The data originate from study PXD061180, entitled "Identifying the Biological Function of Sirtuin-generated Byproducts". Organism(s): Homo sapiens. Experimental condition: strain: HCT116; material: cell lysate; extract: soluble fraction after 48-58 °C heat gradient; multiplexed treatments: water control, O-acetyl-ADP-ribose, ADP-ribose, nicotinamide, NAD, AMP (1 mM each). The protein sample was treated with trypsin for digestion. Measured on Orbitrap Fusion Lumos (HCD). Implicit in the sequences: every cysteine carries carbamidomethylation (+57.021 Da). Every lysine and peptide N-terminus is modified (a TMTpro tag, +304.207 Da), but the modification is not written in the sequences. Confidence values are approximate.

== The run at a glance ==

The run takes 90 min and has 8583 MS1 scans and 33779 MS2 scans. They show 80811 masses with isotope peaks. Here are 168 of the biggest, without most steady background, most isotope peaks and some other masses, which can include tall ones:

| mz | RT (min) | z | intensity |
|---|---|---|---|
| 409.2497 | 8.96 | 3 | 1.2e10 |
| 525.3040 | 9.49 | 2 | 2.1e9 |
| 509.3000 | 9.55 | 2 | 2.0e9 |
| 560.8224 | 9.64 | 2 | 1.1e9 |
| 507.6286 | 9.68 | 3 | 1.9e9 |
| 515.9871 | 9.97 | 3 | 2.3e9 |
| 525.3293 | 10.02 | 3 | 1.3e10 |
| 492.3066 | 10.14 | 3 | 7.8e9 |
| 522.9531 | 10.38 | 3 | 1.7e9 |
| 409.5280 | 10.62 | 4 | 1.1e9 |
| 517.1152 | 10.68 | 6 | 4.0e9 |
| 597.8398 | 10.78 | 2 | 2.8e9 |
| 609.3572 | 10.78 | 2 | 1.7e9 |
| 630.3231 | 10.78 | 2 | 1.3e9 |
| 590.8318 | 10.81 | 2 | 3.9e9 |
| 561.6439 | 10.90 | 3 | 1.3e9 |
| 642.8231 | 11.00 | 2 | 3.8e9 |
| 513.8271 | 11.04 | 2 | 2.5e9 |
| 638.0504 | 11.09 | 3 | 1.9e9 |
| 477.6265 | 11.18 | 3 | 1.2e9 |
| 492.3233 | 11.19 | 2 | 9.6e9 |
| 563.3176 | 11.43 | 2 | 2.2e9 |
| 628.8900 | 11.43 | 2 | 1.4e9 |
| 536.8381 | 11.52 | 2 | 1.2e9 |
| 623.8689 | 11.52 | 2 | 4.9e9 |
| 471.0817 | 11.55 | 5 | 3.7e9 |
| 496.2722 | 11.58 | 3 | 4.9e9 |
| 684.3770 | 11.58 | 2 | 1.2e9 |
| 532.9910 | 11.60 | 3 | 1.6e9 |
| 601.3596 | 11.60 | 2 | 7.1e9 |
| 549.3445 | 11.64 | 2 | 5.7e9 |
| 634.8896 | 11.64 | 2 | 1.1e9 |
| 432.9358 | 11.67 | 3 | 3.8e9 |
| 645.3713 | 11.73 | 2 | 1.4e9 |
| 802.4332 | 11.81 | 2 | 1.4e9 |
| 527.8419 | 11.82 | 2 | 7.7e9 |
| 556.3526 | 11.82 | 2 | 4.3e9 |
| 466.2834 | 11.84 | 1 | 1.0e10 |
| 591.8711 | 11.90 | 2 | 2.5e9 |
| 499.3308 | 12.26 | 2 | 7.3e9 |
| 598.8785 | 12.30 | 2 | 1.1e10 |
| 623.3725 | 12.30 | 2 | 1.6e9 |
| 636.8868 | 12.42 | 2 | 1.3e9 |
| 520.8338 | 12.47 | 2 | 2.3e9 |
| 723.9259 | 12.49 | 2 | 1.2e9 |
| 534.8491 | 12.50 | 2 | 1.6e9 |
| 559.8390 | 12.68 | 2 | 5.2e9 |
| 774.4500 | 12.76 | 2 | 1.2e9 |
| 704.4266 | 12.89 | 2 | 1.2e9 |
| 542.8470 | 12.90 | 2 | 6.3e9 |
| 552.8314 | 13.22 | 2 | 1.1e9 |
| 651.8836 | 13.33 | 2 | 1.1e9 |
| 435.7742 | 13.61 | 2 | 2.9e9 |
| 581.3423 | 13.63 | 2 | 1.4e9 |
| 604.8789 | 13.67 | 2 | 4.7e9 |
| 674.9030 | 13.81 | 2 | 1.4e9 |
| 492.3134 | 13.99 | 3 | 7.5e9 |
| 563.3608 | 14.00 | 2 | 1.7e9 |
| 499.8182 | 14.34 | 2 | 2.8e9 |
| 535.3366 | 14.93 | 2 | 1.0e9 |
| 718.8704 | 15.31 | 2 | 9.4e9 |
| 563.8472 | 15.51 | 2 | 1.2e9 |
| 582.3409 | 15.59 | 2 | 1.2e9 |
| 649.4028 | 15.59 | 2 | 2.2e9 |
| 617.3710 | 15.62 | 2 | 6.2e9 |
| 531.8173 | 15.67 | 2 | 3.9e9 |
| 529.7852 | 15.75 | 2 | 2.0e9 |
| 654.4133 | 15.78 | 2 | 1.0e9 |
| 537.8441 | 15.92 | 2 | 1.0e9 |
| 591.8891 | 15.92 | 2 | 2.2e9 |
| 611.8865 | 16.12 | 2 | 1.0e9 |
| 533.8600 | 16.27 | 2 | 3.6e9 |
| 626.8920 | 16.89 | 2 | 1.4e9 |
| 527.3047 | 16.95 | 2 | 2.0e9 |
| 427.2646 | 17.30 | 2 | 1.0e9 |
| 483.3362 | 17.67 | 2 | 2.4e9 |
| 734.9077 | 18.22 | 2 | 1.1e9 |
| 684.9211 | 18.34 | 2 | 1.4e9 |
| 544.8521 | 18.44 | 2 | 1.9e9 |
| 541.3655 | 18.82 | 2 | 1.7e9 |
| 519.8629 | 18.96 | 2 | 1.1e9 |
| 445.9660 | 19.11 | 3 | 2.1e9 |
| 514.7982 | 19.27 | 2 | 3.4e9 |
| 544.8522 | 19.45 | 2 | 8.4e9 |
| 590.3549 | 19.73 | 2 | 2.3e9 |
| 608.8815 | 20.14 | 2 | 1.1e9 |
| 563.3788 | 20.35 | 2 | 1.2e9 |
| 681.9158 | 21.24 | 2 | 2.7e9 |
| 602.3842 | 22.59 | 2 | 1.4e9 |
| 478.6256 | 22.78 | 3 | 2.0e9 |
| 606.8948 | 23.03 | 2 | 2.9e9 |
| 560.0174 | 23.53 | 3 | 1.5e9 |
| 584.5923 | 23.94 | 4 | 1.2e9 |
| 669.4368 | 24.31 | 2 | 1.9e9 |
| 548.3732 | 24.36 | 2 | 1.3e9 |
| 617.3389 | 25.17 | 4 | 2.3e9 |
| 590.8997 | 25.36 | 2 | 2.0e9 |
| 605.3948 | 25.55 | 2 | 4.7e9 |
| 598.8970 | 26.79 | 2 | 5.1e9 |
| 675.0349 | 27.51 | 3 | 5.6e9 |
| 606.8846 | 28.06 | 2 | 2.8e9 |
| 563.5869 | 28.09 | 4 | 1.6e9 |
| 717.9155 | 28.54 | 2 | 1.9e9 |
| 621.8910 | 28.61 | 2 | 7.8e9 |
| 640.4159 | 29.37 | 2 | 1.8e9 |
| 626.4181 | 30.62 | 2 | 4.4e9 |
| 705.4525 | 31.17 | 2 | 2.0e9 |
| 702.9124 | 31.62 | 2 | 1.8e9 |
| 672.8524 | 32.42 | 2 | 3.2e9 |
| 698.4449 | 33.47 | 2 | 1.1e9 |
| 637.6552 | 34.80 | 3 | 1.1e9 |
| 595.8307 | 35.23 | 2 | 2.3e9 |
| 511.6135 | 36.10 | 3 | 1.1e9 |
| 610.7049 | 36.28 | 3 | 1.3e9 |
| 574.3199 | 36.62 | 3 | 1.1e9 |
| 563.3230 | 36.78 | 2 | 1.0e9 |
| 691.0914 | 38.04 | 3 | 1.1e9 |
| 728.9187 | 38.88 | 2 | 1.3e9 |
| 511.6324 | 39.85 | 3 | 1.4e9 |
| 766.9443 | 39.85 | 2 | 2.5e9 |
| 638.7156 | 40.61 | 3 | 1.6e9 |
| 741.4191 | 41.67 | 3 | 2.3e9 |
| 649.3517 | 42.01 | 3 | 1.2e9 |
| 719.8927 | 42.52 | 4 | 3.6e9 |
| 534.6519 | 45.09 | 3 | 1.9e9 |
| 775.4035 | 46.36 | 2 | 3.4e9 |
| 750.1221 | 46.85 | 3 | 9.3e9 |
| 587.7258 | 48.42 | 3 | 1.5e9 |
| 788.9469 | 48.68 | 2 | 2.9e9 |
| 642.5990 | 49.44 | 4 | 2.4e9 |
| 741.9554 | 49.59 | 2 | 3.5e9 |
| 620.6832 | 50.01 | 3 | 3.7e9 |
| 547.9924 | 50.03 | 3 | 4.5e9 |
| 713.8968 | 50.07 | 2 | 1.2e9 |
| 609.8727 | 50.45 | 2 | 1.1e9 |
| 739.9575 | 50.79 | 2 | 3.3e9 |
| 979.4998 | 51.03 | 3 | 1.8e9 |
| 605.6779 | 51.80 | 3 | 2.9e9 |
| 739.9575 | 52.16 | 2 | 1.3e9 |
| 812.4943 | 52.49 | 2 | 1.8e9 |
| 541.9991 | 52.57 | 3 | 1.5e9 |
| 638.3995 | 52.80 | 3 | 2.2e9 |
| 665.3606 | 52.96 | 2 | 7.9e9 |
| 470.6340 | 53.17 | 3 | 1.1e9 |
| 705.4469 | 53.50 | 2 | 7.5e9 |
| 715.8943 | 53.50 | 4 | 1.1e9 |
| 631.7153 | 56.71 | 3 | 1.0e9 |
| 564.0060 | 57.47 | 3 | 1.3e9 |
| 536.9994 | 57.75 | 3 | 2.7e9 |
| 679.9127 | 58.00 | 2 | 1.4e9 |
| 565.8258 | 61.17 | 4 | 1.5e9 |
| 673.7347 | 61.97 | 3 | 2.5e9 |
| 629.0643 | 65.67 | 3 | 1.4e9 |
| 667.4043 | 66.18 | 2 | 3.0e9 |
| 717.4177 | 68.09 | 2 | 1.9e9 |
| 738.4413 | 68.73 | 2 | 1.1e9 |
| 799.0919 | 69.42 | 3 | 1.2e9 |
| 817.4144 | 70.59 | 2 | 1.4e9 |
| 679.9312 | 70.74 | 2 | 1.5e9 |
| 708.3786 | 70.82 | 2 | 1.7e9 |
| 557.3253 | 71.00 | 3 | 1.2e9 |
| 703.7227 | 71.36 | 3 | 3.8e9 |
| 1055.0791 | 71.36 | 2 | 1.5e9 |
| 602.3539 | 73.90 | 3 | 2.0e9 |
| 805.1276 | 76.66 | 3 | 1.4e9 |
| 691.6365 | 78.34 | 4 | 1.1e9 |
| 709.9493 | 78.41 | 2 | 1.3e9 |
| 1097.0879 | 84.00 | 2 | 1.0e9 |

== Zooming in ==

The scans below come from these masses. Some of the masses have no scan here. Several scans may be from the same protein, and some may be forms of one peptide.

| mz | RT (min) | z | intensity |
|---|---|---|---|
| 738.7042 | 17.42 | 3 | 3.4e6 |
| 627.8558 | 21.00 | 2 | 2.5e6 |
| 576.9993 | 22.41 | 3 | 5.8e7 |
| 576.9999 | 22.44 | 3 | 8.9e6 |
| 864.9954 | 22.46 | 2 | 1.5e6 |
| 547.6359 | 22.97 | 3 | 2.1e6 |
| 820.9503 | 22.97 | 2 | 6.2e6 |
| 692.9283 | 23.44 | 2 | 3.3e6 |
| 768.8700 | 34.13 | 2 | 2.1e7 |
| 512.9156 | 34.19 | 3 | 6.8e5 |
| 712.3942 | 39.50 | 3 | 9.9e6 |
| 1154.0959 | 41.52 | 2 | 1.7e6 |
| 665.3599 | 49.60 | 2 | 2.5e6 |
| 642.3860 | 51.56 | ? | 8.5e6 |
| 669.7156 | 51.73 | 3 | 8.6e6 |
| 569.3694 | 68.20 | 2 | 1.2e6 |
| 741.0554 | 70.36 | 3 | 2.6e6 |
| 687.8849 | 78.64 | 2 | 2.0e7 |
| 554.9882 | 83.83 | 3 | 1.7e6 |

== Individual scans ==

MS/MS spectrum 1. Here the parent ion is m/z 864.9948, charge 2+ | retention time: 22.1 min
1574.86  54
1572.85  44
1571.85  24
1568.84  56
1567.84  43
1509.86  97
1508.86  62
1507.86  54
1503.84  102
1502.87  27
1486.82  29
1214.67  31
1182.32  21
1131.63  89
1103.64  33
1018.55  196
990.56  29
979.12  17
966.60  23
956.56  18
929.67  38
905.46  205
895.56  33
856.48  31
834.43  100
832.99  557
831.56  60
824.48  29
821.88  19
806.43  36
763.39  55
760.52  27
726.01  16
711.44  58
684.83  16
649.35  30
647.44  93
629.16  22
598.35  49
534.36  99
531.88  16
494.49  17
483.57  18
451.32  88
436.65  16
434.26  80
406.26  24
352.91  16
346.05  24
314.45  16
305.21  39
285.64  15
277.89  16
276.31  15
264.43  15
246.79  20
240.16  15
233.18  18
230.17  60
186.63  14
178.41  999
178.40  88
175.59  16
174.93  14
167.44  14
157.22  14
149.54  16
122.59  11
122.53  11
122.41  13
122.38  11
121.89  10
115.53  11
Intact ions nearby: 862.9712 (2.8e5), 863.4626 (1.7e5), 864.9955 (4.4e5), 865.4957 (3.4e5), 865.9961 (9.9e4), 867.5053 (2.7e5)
Peptide call: ETNNAAIIM[+15.9949]K (near certain)
From: Glia maturation factor beta (GMFB, P60983)
What each peak is: 305.21 -> tag ion | 406.26 -> a1 | 434.26 -> b1 | 451.32 -> y1 | 534.36 -> y2-CH4SO | 598.35 -> y2 | 647.44 -> y3-CH4SO | 649.35 -> b3 | 711.44 -> y3 | 760.52 -> y4-CH4SO | 763.39 -> b4 | 806.43 -> a5 | 831.56 -> y5-CH4SO | 832.99 -> parent-CH4SO++ | 834.43 -> b5 | 856.48 -> parent-NH3++ | 895.56 -> y5 | 905.46 -> b6 | 966.60 -> y6 | 990.56 -> a7 | 1018.55 -> b7 | 1103.64 -> a8 | 1131.63 -> b8 | 1214.67 -> b9-CH4SO

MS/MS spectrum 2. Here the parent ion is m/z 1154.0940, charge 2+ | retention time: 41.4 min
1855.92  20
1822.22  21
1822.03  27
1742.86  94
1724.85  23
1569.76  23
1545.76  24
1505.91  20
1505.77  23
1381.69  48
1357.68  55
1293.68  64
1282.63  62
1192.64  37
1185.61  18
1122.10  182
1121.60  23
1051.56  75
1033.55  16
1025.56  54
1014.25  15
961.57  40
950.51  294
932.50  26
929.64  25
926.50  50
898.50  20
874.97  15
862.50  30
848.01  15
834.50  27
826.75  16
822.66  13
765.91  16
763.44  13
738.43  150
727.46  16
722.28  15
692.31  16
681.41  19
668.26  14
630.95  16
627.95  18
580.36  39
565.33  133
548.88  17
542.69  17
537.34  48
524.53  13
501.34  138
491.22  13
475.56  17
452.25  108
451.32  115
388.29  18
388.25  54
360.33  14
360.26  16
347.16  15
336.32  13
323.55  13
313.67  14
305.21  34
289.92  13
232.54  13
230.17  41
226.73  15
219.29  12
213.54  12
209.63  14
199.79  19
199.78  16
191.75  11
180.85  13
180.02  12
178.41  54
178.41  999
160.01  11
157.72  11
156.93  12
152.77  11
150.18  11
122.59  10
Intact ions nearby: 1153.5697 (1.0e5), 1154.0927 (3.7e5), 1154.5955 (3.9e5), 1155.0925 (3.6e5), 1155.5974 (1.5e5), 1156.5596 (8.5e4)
Peptide call: M[+15.9949]LPTYVCATPDGTEK (near certain)
From: Hexokinase-2 (HK2, P52789)
What each peak is: 305.21 -> tag ion | 451.32 -> y1 | 452.25 -> b1 | 501.34 -> b2-CH4SO | 537.34 -> a2 | 565.33 -> b2 | 580.36 -> y2 | 681.41 -> y3 | 692.31 -> int(PTYVCA) | 738.43 -> y4 | 763.44 -> b4 | 862.50 -> b5-CH4SO | 898.50 -> a5 | 926.50 -> b5 | 932.50 -> y6-H2O | 950.51 -> y6 | 961.57 -> b6-CH4SO | 1025.56 -> b6 | 1033.55 -> y7-H2O | 1051.56 -> y7 | 1121.60 -> b7-CH4SO | 1122.10 -> parent-CH4SO++ | 1192.64 -> b8-CH4SO | 1282.63 -> y9 | 1293.68 -> b9-CH4SO | 1357.68 -> b9 | 1381.69 -> y10 | 1505.77 -> b11-CH4SO | 1569.76 -> b11 | 1724.85 -> y13-H2O | 1742.86 -> y13

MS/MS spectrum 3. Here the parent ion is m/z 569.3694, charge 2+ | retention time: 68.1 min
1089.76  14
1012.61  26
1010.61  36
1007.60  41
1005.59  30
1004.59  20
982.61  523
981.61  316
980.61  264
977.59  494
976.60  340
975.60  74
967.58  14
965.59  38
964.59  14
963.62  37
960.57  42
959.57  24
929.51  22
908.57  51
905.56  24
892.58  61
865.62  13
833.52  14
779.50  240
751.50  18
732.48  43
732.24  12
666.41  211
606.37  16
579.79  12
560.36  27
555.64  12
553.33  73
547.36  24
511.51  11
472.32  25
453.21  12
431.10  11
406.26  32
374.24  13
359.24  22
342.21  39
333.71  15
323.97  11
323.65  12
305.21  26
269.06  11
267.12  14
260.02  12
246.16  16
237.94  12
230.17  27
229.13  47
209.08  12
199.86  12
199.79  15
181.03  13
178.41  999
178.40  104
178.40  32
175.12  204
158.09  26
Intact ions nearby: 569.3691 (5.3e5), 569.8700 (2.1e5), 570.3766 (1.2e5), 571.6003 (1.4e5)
Peptide call: TFLLLAR (near certain)
From: Transcription factor IIIB 90 kDa subunit (BRF1, Q92994)
What each peak is: 158.09 -> y1-NH3 | 175.12 -> y1 | 229.13 -> y2-NH3 | 246.16 -> y2 | 305.21 -> tag ion | 342.21 -> y3-NH3 | 359.24 -> y3 | 374.24 -> int(FLL) | 406.26 -> b1 | 472.32 -> y4 | 553.33 -> b2 | 560.36 -> parent-H2O++ | 666.41 -> b3 | 732.48 -> y6 | 751.50 -> a4 | 779.50 -> b4 | 892.58 -> b5 | 963.62 -> b6

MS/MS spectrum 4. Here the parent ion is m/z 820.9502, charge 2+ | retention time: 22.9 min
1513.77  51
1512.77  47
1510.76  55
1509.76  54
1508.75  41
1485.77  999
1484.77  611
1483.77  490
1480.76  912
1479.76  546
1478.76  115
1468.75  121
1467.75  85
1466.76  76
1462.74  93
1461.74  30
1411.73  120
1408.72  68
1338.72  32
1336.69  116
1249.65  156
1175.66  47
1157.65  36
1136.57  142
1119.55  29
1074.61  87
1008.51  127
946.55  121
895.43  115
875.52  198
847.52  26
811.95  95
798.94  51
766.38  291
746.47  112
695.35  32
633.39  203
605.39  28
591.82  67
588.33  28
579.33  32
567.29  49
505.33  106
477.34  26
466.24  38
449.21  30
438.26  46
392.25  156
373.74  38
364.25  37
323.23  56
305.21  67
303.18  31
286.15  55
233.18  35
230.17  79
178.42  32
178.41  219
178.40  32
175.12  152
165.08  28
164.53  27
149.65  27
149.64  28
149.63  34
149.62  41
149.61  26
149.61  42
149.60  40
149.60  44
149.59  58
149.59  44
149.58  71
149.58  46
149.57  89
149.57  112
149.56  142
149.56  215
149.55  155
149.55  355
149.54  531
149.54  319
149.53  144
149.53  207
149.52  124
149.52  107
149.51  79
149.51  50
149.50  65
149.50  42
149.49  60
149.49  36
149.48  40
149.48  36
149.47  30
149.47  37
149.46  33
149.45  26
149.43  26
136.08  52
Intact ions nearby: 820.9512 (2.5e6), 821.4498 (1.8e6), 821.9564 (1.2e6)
Peptide call: SLQLEAQTYQR (near certain)
From: E3 ubiquitin-protein ligase ARIH2 (ARIH2, O95376)
What each peak is: 136.08 -> immonium Y | 175.12 -> y1 | 286.15 -> y2-NH3 | 303.18 -> y2 | 305.21 -> tag ion | 364.25 -> a1 | 392.25 -> b1 | 449.21 -> y3-NH3 | 466.24 -> y3 | 477.34 -> a2 | 505.33 -> b2 | 567.29 -> y4 | 605.39 -> a3 | 633.39 -> b3 | 695.35 -> y5 | 746.47 -> b4 | 766.38 -> y6 | 811.95 -> parent-H2O++ | 847.52 -> a5 | 875.52 -> b5 | 895.43 -> y7 | 946.55 -> b6 | 1008.51 -> y8 | 1074.61 -> b7 | 1119.55 -> y9-NH3 | 1136.57 -> y9 | 1157.65 -> b8-H2O | 1175.66 -> b8 | 1249.65 -> y10 | 1338.72 -> b9

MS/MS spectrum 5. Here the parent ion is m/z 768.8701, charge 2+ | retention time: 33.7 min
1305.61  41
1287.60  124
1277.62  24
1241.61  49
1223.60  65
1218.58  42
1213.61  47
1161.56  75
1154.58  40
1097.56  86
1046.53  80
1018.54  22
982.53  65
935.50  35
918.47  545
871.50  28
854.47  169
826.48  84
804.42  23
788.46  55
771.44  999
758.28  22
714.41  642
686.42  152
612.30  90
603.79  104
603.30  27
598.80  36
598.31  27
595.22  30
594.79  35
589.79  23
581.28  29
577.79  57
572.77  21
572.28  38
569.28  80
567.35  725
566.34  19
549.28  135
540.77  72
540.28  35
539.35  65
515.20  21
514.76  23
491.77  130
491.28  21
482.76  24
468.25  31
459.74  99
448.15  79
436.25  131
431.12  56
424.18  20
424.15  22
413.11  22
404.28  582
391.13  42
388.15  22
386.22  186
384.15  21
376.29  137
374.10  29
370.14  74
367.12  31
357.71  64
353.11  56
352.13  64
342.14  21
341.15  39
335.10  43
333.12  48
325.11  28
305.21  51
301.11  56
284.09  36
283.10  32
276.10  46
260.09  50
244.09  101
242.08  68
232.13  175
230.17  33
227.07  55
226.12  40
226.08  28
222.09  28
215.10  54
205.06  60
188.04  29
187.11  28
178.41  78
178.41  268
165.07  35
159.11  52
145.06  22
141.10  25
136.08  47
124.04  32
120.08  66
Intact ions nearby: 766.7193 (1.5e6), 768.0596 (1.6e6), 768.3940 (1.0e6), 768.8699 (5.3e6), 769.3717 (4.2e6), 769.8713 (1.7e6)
Peptide call: VYFGM[+15.9949]QDGSVN (near certain)
From: Ribose-5-phosphate isomerase (RPIA, P49247)
What each peak is: 120.08 -> immonium F | 136.08 -> immonium Y | 145.06 -> int(GS) | 159.11 -> int(SV-CO) | 187.11 -> int(SV) | 205.06 -> int(GM[+15.9949]) | 215.10 -> y2-NH3 | 232.13 -> y2 | 242.08 -> int(DGS-H2O) | 244.09 -> int(QD) | 260.09 -> int(DGS) | 276.10 -> int(M[+15.9949]Q) | 301.11 -> int(QDG) | 305.21 -> tag ion | 333.12 -> int(GM[+15.9949]Q) | 376.29 -> a1 | 388.15 -> int(QDGS) | 391.13 -> int(M[+15.9949]QD) | 404.28 -> b1 | 448.15 -> int(GM[+15.9949]QD) | 515.20 -> int(YFGM[+15.9949]) | 539.35 -> a2 | 567.35 -> b2 | 686.42 -> a3 | 714.41 -> b3 | 771.44 -> b4 | 854.47 -> b5-CH4SO | 918.47 -> b5 | 982.53 -> b6-CH4SO | 1018.54 -> a6 | 1046.53 -> b6 | 1097.56 -> b7-CH4SO | 1154.58 -> b8-CH4SO | 1161.56 -> b7 | 1218.58 -> b8 | 1241.61 -> b9-CH4SO | 1277.62 -> a9 | 1287.60 -> b9-H2O | 1305.61 -> b9

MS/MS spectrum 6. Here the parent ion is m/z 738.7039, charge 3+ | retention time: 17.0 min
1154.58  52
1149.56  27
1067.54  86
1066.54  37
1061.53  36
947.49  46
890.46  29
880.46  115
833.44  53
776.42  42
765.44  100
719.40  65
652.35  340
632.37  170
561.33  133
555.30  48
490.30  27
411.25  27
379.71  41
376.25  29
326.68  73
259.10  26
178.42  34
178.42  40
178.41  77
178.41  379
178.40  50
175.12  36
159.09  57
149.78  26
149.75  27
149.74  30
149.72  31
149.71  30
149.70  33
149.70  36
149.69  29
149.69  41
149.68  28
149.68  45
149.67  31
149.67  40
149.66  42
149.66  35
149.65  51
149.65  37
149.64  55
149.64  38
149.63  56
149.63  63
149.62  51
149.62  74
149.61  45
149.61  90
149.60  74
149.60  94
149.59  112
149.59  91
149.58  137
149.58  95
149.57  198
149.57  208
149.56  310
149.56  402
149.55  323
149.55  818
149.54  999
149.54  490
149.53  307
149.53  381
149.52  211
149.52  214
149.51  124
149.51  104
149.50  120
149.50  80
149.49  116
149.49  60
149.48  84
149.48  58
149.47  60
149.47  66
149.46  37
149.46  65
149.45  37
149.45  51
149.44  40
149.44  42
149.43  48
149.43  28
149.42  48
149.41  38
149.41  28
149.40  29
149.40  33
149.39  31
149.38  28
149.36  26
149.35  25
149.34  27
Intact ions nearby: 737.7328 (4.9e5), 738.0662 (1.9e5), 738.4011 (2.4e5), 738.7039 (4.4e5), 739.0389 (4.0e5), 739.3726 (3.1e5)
Peptide call: AGGAASGGGGNSWDLPGSHVR (very likely)
From: Ribose-5-phosphate isomerase (RPIA, P49247)
What each peak is: 159.09 -> immonium W | 175.12 -> y1 | 326.68 -> y6++ | 376.25 -> b1 | 411.25 -> y3 | 490.30 -> b3 | 555.30 -> y5 | 561.33 -> b4 | 632.37 -> b5 | 652.35 -> y6 | 719.40 -> b6 | 765.44 -> y7 | 776.42 -> b7 | 833.44 -> b8 | 880.46 -> y8 | 890.46 -> b9 | 947.49 -> b10 | 1061.53 -> b11 | 1066.54 -> y9

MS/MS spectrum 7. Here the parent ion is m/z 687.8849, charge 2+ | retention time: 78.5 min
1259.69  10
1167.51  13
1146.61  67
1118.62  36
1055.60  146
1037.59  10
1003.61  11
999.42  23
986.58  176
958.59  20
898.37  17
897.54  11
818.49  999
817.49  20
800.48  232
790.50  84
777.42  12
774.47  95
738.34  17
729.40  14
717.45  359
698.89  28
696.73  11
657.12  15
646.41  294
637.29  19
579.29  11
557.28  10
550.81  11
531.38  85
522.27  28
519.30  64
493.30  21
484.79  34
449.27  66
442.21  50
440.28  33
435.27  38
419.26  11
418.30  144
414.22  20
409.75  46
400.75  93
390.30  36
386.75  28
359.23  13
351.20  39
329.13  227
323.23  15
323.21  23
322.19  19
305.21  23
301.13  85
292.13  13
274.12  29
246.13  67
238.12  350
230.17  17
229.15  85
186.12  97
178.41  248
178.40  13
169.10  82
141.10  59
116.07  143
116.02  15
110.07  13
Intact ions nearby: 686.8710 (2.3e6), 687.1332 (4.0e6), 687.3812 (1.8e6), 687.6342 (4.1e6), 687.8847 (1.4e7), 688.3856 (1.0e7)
Peptide call: ILDATPACLP (near certain)
From: Cytosolic Fe-S cluster assembly factor NUBP2 (NUBP2, Q9Y5Y2)
What each peak is: 116.07 -> y1 | 141.10 -> int(PA-CO) | 169.10 -> int(PA) | 229.15 -> y2 | 246.13 -> int(CL-CO) | 274.12 -> int(CL) | 305.21 -> tag ion | 329.13 -> int(PAC) | 390.30 -> a1 | 418.30 -> b1 | 442.21 -> y4-H2O | 531.38 -> b2 | 557.28 -> y5 | 646.41 -> b3 | 717.45 -> b4 | 790.50 -> a5 | 800.48 -> b5-H2O | 818.49 -> b5 | 897.54 -> b6-H2O | 958.59 -> a7 | 986.58 -> b7 | 1118.62 -> a8 | 1146.61 -> b8 | 1259.69 -> b9

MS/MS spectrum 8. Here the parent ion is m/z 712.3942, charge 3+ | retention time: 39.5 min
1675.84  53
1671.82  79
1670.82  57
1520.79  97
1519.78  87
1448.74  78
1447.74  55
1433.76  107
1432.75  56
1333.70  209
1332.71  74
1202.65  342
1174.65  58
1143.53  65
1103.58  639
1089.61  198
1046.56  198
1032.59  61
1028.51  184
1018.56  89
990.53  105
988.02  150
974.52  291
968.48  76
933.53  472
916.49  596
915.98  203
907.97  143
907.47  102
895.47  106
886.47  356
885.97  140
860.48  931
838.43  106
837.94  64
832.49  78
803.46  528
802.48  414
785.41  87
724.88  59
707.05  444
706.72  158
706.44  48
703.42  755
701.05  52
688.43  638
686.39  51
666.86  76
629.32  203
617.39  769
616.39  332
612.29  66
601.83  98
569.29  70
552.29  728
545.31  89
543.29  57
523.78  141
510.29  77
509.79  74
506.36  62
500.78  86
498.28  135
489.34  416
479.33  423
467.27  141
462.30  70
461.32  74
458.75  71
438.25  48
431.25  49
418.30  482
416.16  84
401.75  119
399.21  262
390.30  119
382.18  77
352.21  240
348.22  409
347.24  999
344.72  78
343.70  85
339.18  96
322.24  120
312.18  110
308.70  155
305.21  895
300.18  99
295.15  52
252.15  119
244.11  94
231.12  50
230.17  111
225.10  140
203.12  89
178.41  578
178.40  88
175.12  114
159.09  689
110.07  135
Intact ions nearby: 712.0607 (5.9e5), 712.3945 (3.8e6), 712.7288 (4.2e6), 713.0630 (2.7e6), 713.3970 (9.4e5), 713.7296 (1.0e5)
Peptide call: no peptide assigned

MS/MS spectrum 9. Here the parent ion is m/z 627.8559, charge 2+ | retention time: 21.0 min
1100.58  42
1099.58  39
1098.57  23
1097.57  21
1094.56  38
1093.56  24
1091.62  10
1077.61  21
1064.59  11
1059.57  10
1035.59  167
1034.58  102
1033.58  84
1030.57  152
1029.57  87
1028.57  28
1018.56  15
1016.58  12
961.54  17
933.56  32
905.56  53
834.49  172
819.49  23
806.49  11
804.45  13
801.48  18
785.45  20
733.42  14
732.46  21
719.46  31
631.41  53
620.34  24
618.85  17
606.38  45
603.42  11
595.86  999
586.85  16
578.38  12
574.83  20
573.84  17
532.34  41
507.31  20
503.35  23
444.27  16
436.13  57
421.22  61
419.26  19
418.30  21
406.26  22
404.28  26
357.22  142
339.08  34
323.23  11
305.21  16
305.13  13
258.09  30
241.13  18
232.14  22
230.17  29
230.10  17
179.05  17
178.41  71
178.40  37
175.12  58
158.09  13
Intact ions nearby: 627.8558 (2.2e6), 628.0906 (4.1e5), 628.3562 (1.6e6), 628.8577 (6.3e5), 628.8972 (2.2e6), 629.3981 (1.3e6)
Peptide call: TTVLDVM[+15.9949]R (very likely)
From: Tubulin gamma-2 chain (TUBG2, Q9NRH3) (or a close relative)
What each peak is: 158.09 -> y1-NH3 | 175.12 -> y1 | 305.13 -> y2-NH3 | 305.21 -> tag ion | 357.22 -> y3-CH4SO | 406.26 -> b1 | 421.22 -> y3 | 507.31 -> b2 | 578.38 -> a3 | 595.86 -> parent-CH4SO++ | 606.38 -> b3 | 618.85 -> parent-H2O++ | 719.46 -> b4 | 785.45 -> y7-CH4SO | 806.49 -> a5 | 834.49 -> b5 | 905.56 -> a6 | 933.56 -> b6

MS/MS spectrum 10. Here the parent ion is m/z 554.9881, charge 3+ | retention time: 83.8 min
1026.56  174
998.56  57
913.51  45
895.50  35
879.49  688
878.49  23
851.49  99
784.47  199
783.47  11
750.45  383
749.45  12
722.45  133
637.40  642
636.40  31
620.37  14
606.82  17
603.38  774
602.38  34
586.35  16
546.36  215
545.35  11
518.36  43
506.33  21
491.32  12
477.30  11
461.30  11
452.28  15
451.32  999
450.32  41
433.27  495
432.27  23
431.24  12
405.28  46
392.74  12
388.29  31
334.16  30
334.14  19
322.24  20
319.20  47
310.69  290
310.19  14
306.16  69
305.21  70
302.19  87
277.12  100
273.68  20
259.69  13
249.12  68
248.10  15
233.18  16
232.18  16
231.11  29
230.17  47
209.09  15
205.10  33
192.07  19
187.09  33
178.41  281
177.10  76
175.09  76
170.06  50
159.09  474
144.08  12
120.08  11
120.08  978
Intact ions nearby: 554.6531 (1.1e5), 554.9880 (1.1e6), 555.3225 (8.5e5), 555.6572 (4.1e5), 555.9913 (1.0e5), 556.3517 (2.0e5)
Peptide call: QIGFEFWK (near certain)
From: Tubulin gamma-2 chain (TUBG2, Q9NRH3) (or a close relative)
What each peak is: 120.08 -> immonium F | 159.09 -> immonium W | 177.10 -> int(GF-CO) | 205.10 -> int(GF) | 249.12 -> int(FE-CO) | 277.12 -> int(FE) | 305.21 -> tag ion | 306.16 -> int(FW-CO) | 310.69 -> y2-NH3++ | 319.20 -> y2++ | 334.14 -> int(GFE) | 334.16 -> int(FW) | 392.74 -> y3++ | 405.28 -> a1 | 433.27 -> b1 | 451.32 -> y1 | 518.36 -> a2 | 546.36 -> b2 | 586.35 -> b3-NH3 | 603.38 -> b3 | 620.37 -> y2-NH3 | 637.40 -> y2 | 722.45 -> a4 | 750.45 -> b4 | 784.47 -> y3 | 851.49 -> a5 | 879.49 -> b5 | 895.50 -> y4-H2O | 913.51 -> y4 | 998.56 -> a6 | 1026.56 -> b6

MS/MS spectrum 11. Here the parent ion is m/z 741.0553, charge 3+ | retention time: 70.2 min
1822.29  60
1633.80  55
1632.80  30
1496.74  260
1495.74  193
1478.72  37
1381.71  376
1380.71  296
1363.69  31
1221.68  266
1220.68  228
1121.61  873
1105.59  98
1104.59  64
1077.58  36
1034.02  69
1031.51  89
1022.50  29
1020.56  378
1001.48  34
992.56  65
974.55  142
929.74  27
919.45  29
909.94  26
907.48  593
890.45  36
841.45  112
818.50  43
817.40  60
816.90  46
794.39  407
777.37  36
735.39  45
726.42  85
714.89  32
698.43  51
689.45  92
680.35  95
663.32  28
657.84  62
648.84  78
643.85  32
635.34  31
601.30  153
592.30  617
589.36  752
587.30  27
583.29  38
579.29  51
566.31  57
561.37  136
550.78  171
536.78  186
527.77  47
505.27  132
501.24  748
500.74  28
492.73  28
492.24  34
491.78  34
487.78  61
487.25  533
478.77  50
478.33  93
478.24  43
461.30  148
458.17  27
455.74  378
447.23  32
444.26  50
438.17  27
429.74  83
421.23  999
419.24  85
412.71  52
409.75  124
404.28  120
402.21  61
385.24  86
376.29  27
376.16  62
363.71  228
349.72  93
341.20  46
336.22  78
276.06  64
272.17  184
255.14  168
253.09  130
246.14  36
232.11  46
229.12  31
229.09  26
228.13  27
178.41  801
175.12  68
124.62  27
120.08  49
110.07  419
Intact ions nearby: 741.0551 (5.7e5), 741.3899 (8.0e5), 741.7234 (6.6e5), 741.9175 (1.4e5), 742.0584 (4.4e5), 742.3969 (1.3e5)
Peptide call: VGQHDCVTIINNFFPR (near certain)
From: Ankyrin repeat and MYND domain-containing protein 2 (ANKMY2, Q8IV38)
What each peak is: 110.07 -> immonium H | 120.08 -> immonium F | 175.12 -> y1 | 228.13 -> int(IN) | 229.09 -> int(NN) | 253.09 -> int(HD) | 255.14 -> y2-NH3 | 272.17 -> y2 | 276.06 -> int(DC) | 363.71 -> b4++ | 376.16 -> int(NNF) | 376.29 -> a1 | 402.21 -> y3-NH3 | 404.28 -> b1 | 412.71 -> b5-NH3++ | 419.24 -> y3 | 421.23 -> b5++ | 438.17 -> int(GQHD) | 461.30 -> b2 | 492.24 -> b6-H2O++ | 492.73 -> b6-NH3++ | 501.24 -> b6++ | 550.78 -> b7++ | 561.37 -> a3 | 566.31 -> y4 | 589.36 -> b3 | 592.30 -> b8-H2O++ | 601.30 -> b8++ | 648.84 -> b9-H2O++ | 657.84 -> b9++ | 663.32 -> y5-NH3 | 680.35 -> y5 | 698.43 -> a4 | 726.42 -> b4 | 777.37 -> y6-NH3 | 794.39 -> y6 | 816.90 -> y13++ | 817.40 -> y13++ isotope | 841.45 -> b5 | 890.45 -> y7-NH3 | 907.48 -> y7 | 1001.48 -> b6 | 1020.56 -> y8 | 1104.59 -> y9-NH3 | 1121.61 -> y9 | 1220.68 -> y10 | 1221.68 -> y10 isotope | 1363.69 -> y11-NH3 | 1380.71 -> y11 | 1381.71 -> y11 isotope | 1478.72 -> y12-NH3 | 1495.74 -> y12 | 1496.74 -> y12 isotope | 1632.80 -> y13 | 1633.80 -> y13 isotope

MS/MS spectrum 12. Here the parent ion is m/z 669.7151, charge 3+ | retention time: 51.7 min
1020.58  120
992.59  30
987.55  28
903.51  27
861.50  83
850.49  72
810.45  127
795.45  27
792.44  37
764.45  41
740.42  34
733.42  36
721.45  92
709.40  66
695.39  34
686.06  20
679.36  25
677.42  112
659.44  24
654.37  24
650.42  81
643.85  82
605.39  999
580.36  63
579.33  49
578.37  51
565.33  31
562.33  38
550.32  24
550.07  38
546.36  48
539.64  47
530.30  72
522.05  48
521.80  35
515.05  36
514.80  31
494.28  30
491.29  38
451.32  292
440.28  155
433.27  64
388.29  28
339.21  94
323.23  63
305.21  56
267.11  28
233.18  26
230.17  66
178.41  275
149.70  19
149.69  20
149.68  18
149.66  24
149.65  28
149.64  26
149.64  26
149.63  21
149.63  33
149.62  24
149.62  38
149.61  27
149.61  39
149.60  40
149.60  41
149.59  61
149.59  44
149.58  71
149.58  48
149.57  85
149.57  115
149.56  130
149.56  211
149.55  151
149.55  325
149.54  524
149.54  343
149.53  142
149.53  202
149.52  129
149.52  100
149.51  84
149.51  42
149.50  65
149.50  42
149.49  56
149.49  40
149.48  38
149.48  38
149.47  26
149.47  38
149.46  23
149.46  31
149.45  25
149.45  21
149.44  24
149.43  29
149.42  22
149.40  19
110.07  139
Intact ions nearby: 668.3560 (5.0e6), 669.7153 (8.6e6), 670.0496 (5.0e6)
Peptide call: WAFTPLHEAAQK (near certain)
From: Poly [ADP-ribose] polymerase tankyrase-1 (TNKS, O95271) (or a close relative)
What each peak is: 110.07 -> immonium H | 305.21 -> tag ion | 451.32 -> y1 | 491.29 -> b1 | 494.28 -> y6++ | 562.33 -> b2 | 579.33 -> b7++ | 643.85 -> b8++ | 650.42 -> y3 | 679.36 -> b9++ | 709.40 -> b3 | 721.45 -> y4 | 792.44 -> b4-H2O | 810.45 -> b4 | 850.49 -> y5 | 987.55 -> y6 | 992.59 -> a6 | 1020.58 -> b6

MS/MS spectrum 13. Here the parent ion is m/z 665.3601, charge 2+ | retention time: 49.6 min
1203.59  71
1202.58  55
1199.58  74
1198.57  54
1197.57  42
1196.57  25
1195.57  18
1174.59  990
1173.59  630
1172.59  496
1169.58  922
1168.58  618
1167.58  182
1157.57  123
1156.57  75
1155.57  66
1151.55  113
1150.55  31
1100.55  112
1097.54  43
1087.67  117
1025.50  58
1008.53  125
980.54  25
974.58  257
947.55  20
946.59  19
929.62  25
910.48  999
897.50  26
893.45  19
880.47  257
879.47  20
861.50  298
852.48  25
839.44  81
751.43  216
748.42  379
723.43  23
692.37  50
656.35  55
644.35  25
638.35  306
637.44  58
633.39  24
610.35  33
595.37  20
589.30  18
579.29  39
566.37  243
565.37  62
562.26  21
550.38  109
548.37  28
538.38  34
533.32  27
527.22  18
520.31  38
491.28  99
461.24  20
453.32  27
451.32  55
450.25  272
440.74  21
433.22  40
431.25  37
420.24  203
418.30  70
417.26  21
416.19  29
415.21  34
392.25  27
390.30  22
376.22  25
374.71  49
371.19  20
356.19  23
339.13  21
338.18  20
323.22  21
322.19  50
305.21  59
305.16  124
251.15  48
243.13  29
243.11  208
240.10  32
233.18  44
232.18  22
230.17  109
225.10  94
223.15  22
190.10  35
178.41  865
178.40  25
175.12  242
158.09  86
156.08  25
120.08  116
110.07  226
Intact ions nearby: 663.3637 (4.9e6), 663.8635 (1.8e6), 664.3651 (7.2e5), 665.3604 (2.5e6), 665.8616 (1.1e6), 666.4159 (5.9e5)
Peptide call: DAFLEQFR (near certain)
From: Tubulin gamma-2 chain (TUBG2, Q9NRH3)
What each peak is: 120.08 -> immonium F | 158.09 -> y1-NH3 | 175.12 -> y1 | 305.16 -> y2-NH3 | 305.21 -> tag ion | 322.19 -> y2 | 371.19 -> int(LEQ) | 392.25 -> a1 | 420.24 -> b1 | 433.22 -> y3-NH3 | 450.25 -> y3 | 461.24 -> int(AFLE) | 491.28 -> b2 | 562.26 -> y4-NH3 | 579.29 -> y4 | 610.35 -> a3 | 638.35 -> b3 | 656.35 -> parent-H2O++ | 692.37 -> y5 | 723.43 -> a4 | 751.43 -> b4 | 839.44 -> y6 | 852.48 -> a5 | 880.47 -> b5 | 893.45 -> y7-NH3 | 910.48 -> y7 | 980.54 -> a6 | 1008.53 -> b6

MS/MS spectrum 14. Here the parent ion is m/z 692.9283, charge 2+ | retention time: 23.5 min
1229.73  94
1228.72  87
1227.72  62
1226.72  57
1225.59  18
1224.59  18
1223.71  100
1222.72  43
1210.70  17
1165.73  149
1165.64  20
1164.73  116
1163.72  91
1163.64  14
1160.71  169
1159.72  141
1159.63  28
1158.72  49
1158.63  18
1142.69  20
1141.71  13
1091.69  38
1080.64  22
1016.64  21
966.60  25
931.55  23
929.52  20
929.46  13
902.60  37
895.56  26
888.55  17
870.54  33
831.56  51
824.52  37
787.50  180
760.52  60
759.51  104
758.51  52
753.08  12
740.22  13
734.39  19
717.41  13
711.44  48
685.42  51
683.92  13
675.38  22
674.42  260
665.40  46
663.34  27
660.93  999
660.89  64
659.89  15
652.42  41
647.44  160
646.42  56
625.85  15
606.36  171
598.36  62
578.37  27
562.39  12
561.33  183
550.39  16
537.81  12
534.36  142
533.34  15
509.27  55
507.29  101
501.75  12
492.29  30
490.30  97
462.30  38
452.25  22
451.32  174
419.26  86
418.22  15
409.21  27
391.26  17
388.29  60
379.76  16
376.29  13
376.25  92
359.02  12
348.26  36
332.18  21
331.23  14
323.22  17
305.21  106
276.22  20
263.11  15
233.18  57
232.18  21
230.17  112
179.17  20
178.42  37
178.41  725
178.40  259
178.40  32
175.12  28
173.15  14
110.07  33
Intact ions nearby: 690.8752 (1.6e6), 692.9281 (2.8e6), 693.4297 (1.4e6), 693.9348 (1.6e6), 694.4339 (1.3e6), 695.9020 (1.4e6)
Compared with scan 1, the neutral mass is about 344.13 Da lighter. Recurring here: that scan's y1, y2, y3, y5 and y6. Shifted by that mass: that scan's b4 to 419.26 (b1 here), b5 to 490.30 (b2 here), b6 to 561.33 (b3 here), b7 to 674.42 (b4 here), b8 to 787.50 (b5 here).
Peptide call: NAAIIM[+15.9949]K (very likely); else NAALLM[+15.9949]K (long shot)
The sequence fits with Ile and with Leu.
From: Glia maturation factor beta (GMFB, P60983) (or a close relative)
What each peak is for the first candidate: 305.21 -> tag ion | 391.26 -> a1 | 419.26 -> b1 | 451.32 -> y1 | 462.30 -> a2 | 490.30 -> b2 | 533.34 -> a3 | 534.36 -> y2-CH4SO | 561.33 -> b3 | 598.36 -> y2 | 646.42 -> a4 | 647.44 -> y3-CH4SO | 660.93 -> parent-CH4SO++ | 674.42 -> b4 | 683.92 -> parent-H2O++ | 711.44 -> y3 | 759.51 -> a5 | 760.52 -> y4-CH4SO | 787.50 -> b5 | 824.52 -> y4 | 831.56 -> y5-CH4SO | 870.54 -> b6-CH4SO | 895.56 -> y5 | 902.60 -> y6-CH4SO | 966.60 -> y6

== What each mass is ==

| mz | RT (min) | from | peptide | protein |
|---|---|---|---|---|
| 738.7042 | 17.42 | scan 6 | AGGAASGGGGNSWDLPGSHVR | RPIA |
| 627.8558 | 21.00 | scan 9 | TTVLDVM[+15.9949]R | TUBG2 (or a close relative) |
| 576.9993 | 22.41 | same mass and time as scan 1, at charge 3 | ETNNAAIIM[+15.9949]K | GMFB |
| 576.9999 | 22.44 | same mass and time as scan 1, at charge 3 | ETNNAAIIM[+15.9949]K | GMFB |
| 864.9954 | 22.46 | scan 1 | ETNNAAIIM[+15.9949]K | GMFB |
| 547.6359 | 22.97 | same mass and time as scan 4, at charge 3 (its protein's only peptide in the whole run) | SLQLEAQTYQR | ARIH2 (rests on one peptide) |
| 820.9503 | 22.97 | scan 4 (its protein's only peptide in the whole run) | SLQLEAQTYQR | ARIH2 (rests on one peptide) |
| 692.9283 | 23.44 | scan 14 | NAAIIM[+15.9949]K | GMFB (or a close relative) |
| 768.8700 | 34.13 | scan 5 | VYFGM[+15.9949]QDGSVN | RPIA |
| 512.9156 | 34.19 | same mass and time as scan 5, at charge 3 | VYFGM[+15.9949]QDGSVN | RPIA |
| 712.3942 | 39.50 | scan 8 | unknown | - |
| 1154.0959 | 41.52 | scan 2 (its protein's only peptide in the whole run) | M[+15.9949]LPTYVCATPDGTEK | HK2 (rests on one peptide) |
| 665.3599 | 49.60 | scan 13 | DAFLEQFR | TUBG2 |
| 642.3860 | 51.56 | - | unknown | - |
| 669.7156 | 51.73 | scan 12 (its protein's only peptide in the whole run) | WAFTPLHEAAQK | TNKS (or a close relative) (rests on one peptide) |
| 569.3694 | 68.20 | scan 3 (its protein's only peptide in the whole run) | TFLLLAR | BRF1 (rests on one peptide) |
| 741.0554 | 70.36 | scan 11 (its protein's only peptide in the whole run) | VGQHDCVTIINNFFPR | ANKMY2 (rests on one peptide) |
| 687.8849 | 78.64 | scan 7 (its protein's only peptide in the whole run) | ILDATPACLP | NUBP2 (rests on one peptide) |
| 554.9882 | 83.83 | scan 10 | QIGFEFWK | TUBG2 (or a close relative) |

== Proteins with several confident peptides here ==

- Scans 1 and 14: 2 peptides of Glia maturation factor beta (GMFB, P60983). These scans cover residues 26-35 of its 142 residues. 1 of the peptides could also come from a close relative.
- Scans 5 and 6: 2 peptides of Ribose-5-phosphate isomerase (RPIA, P49247). These scans cover residues 22-42 and 294-304 of its 311 residues.
- Scans 9, 10 and 13: 3 peptides of Tubulin gamma-2 chain (TUBG2, Q9NRH3). These scans cover residues 16-23, 288-295 and 402-409 of its 451 residues. 2 of the peptides could also come from a close relative.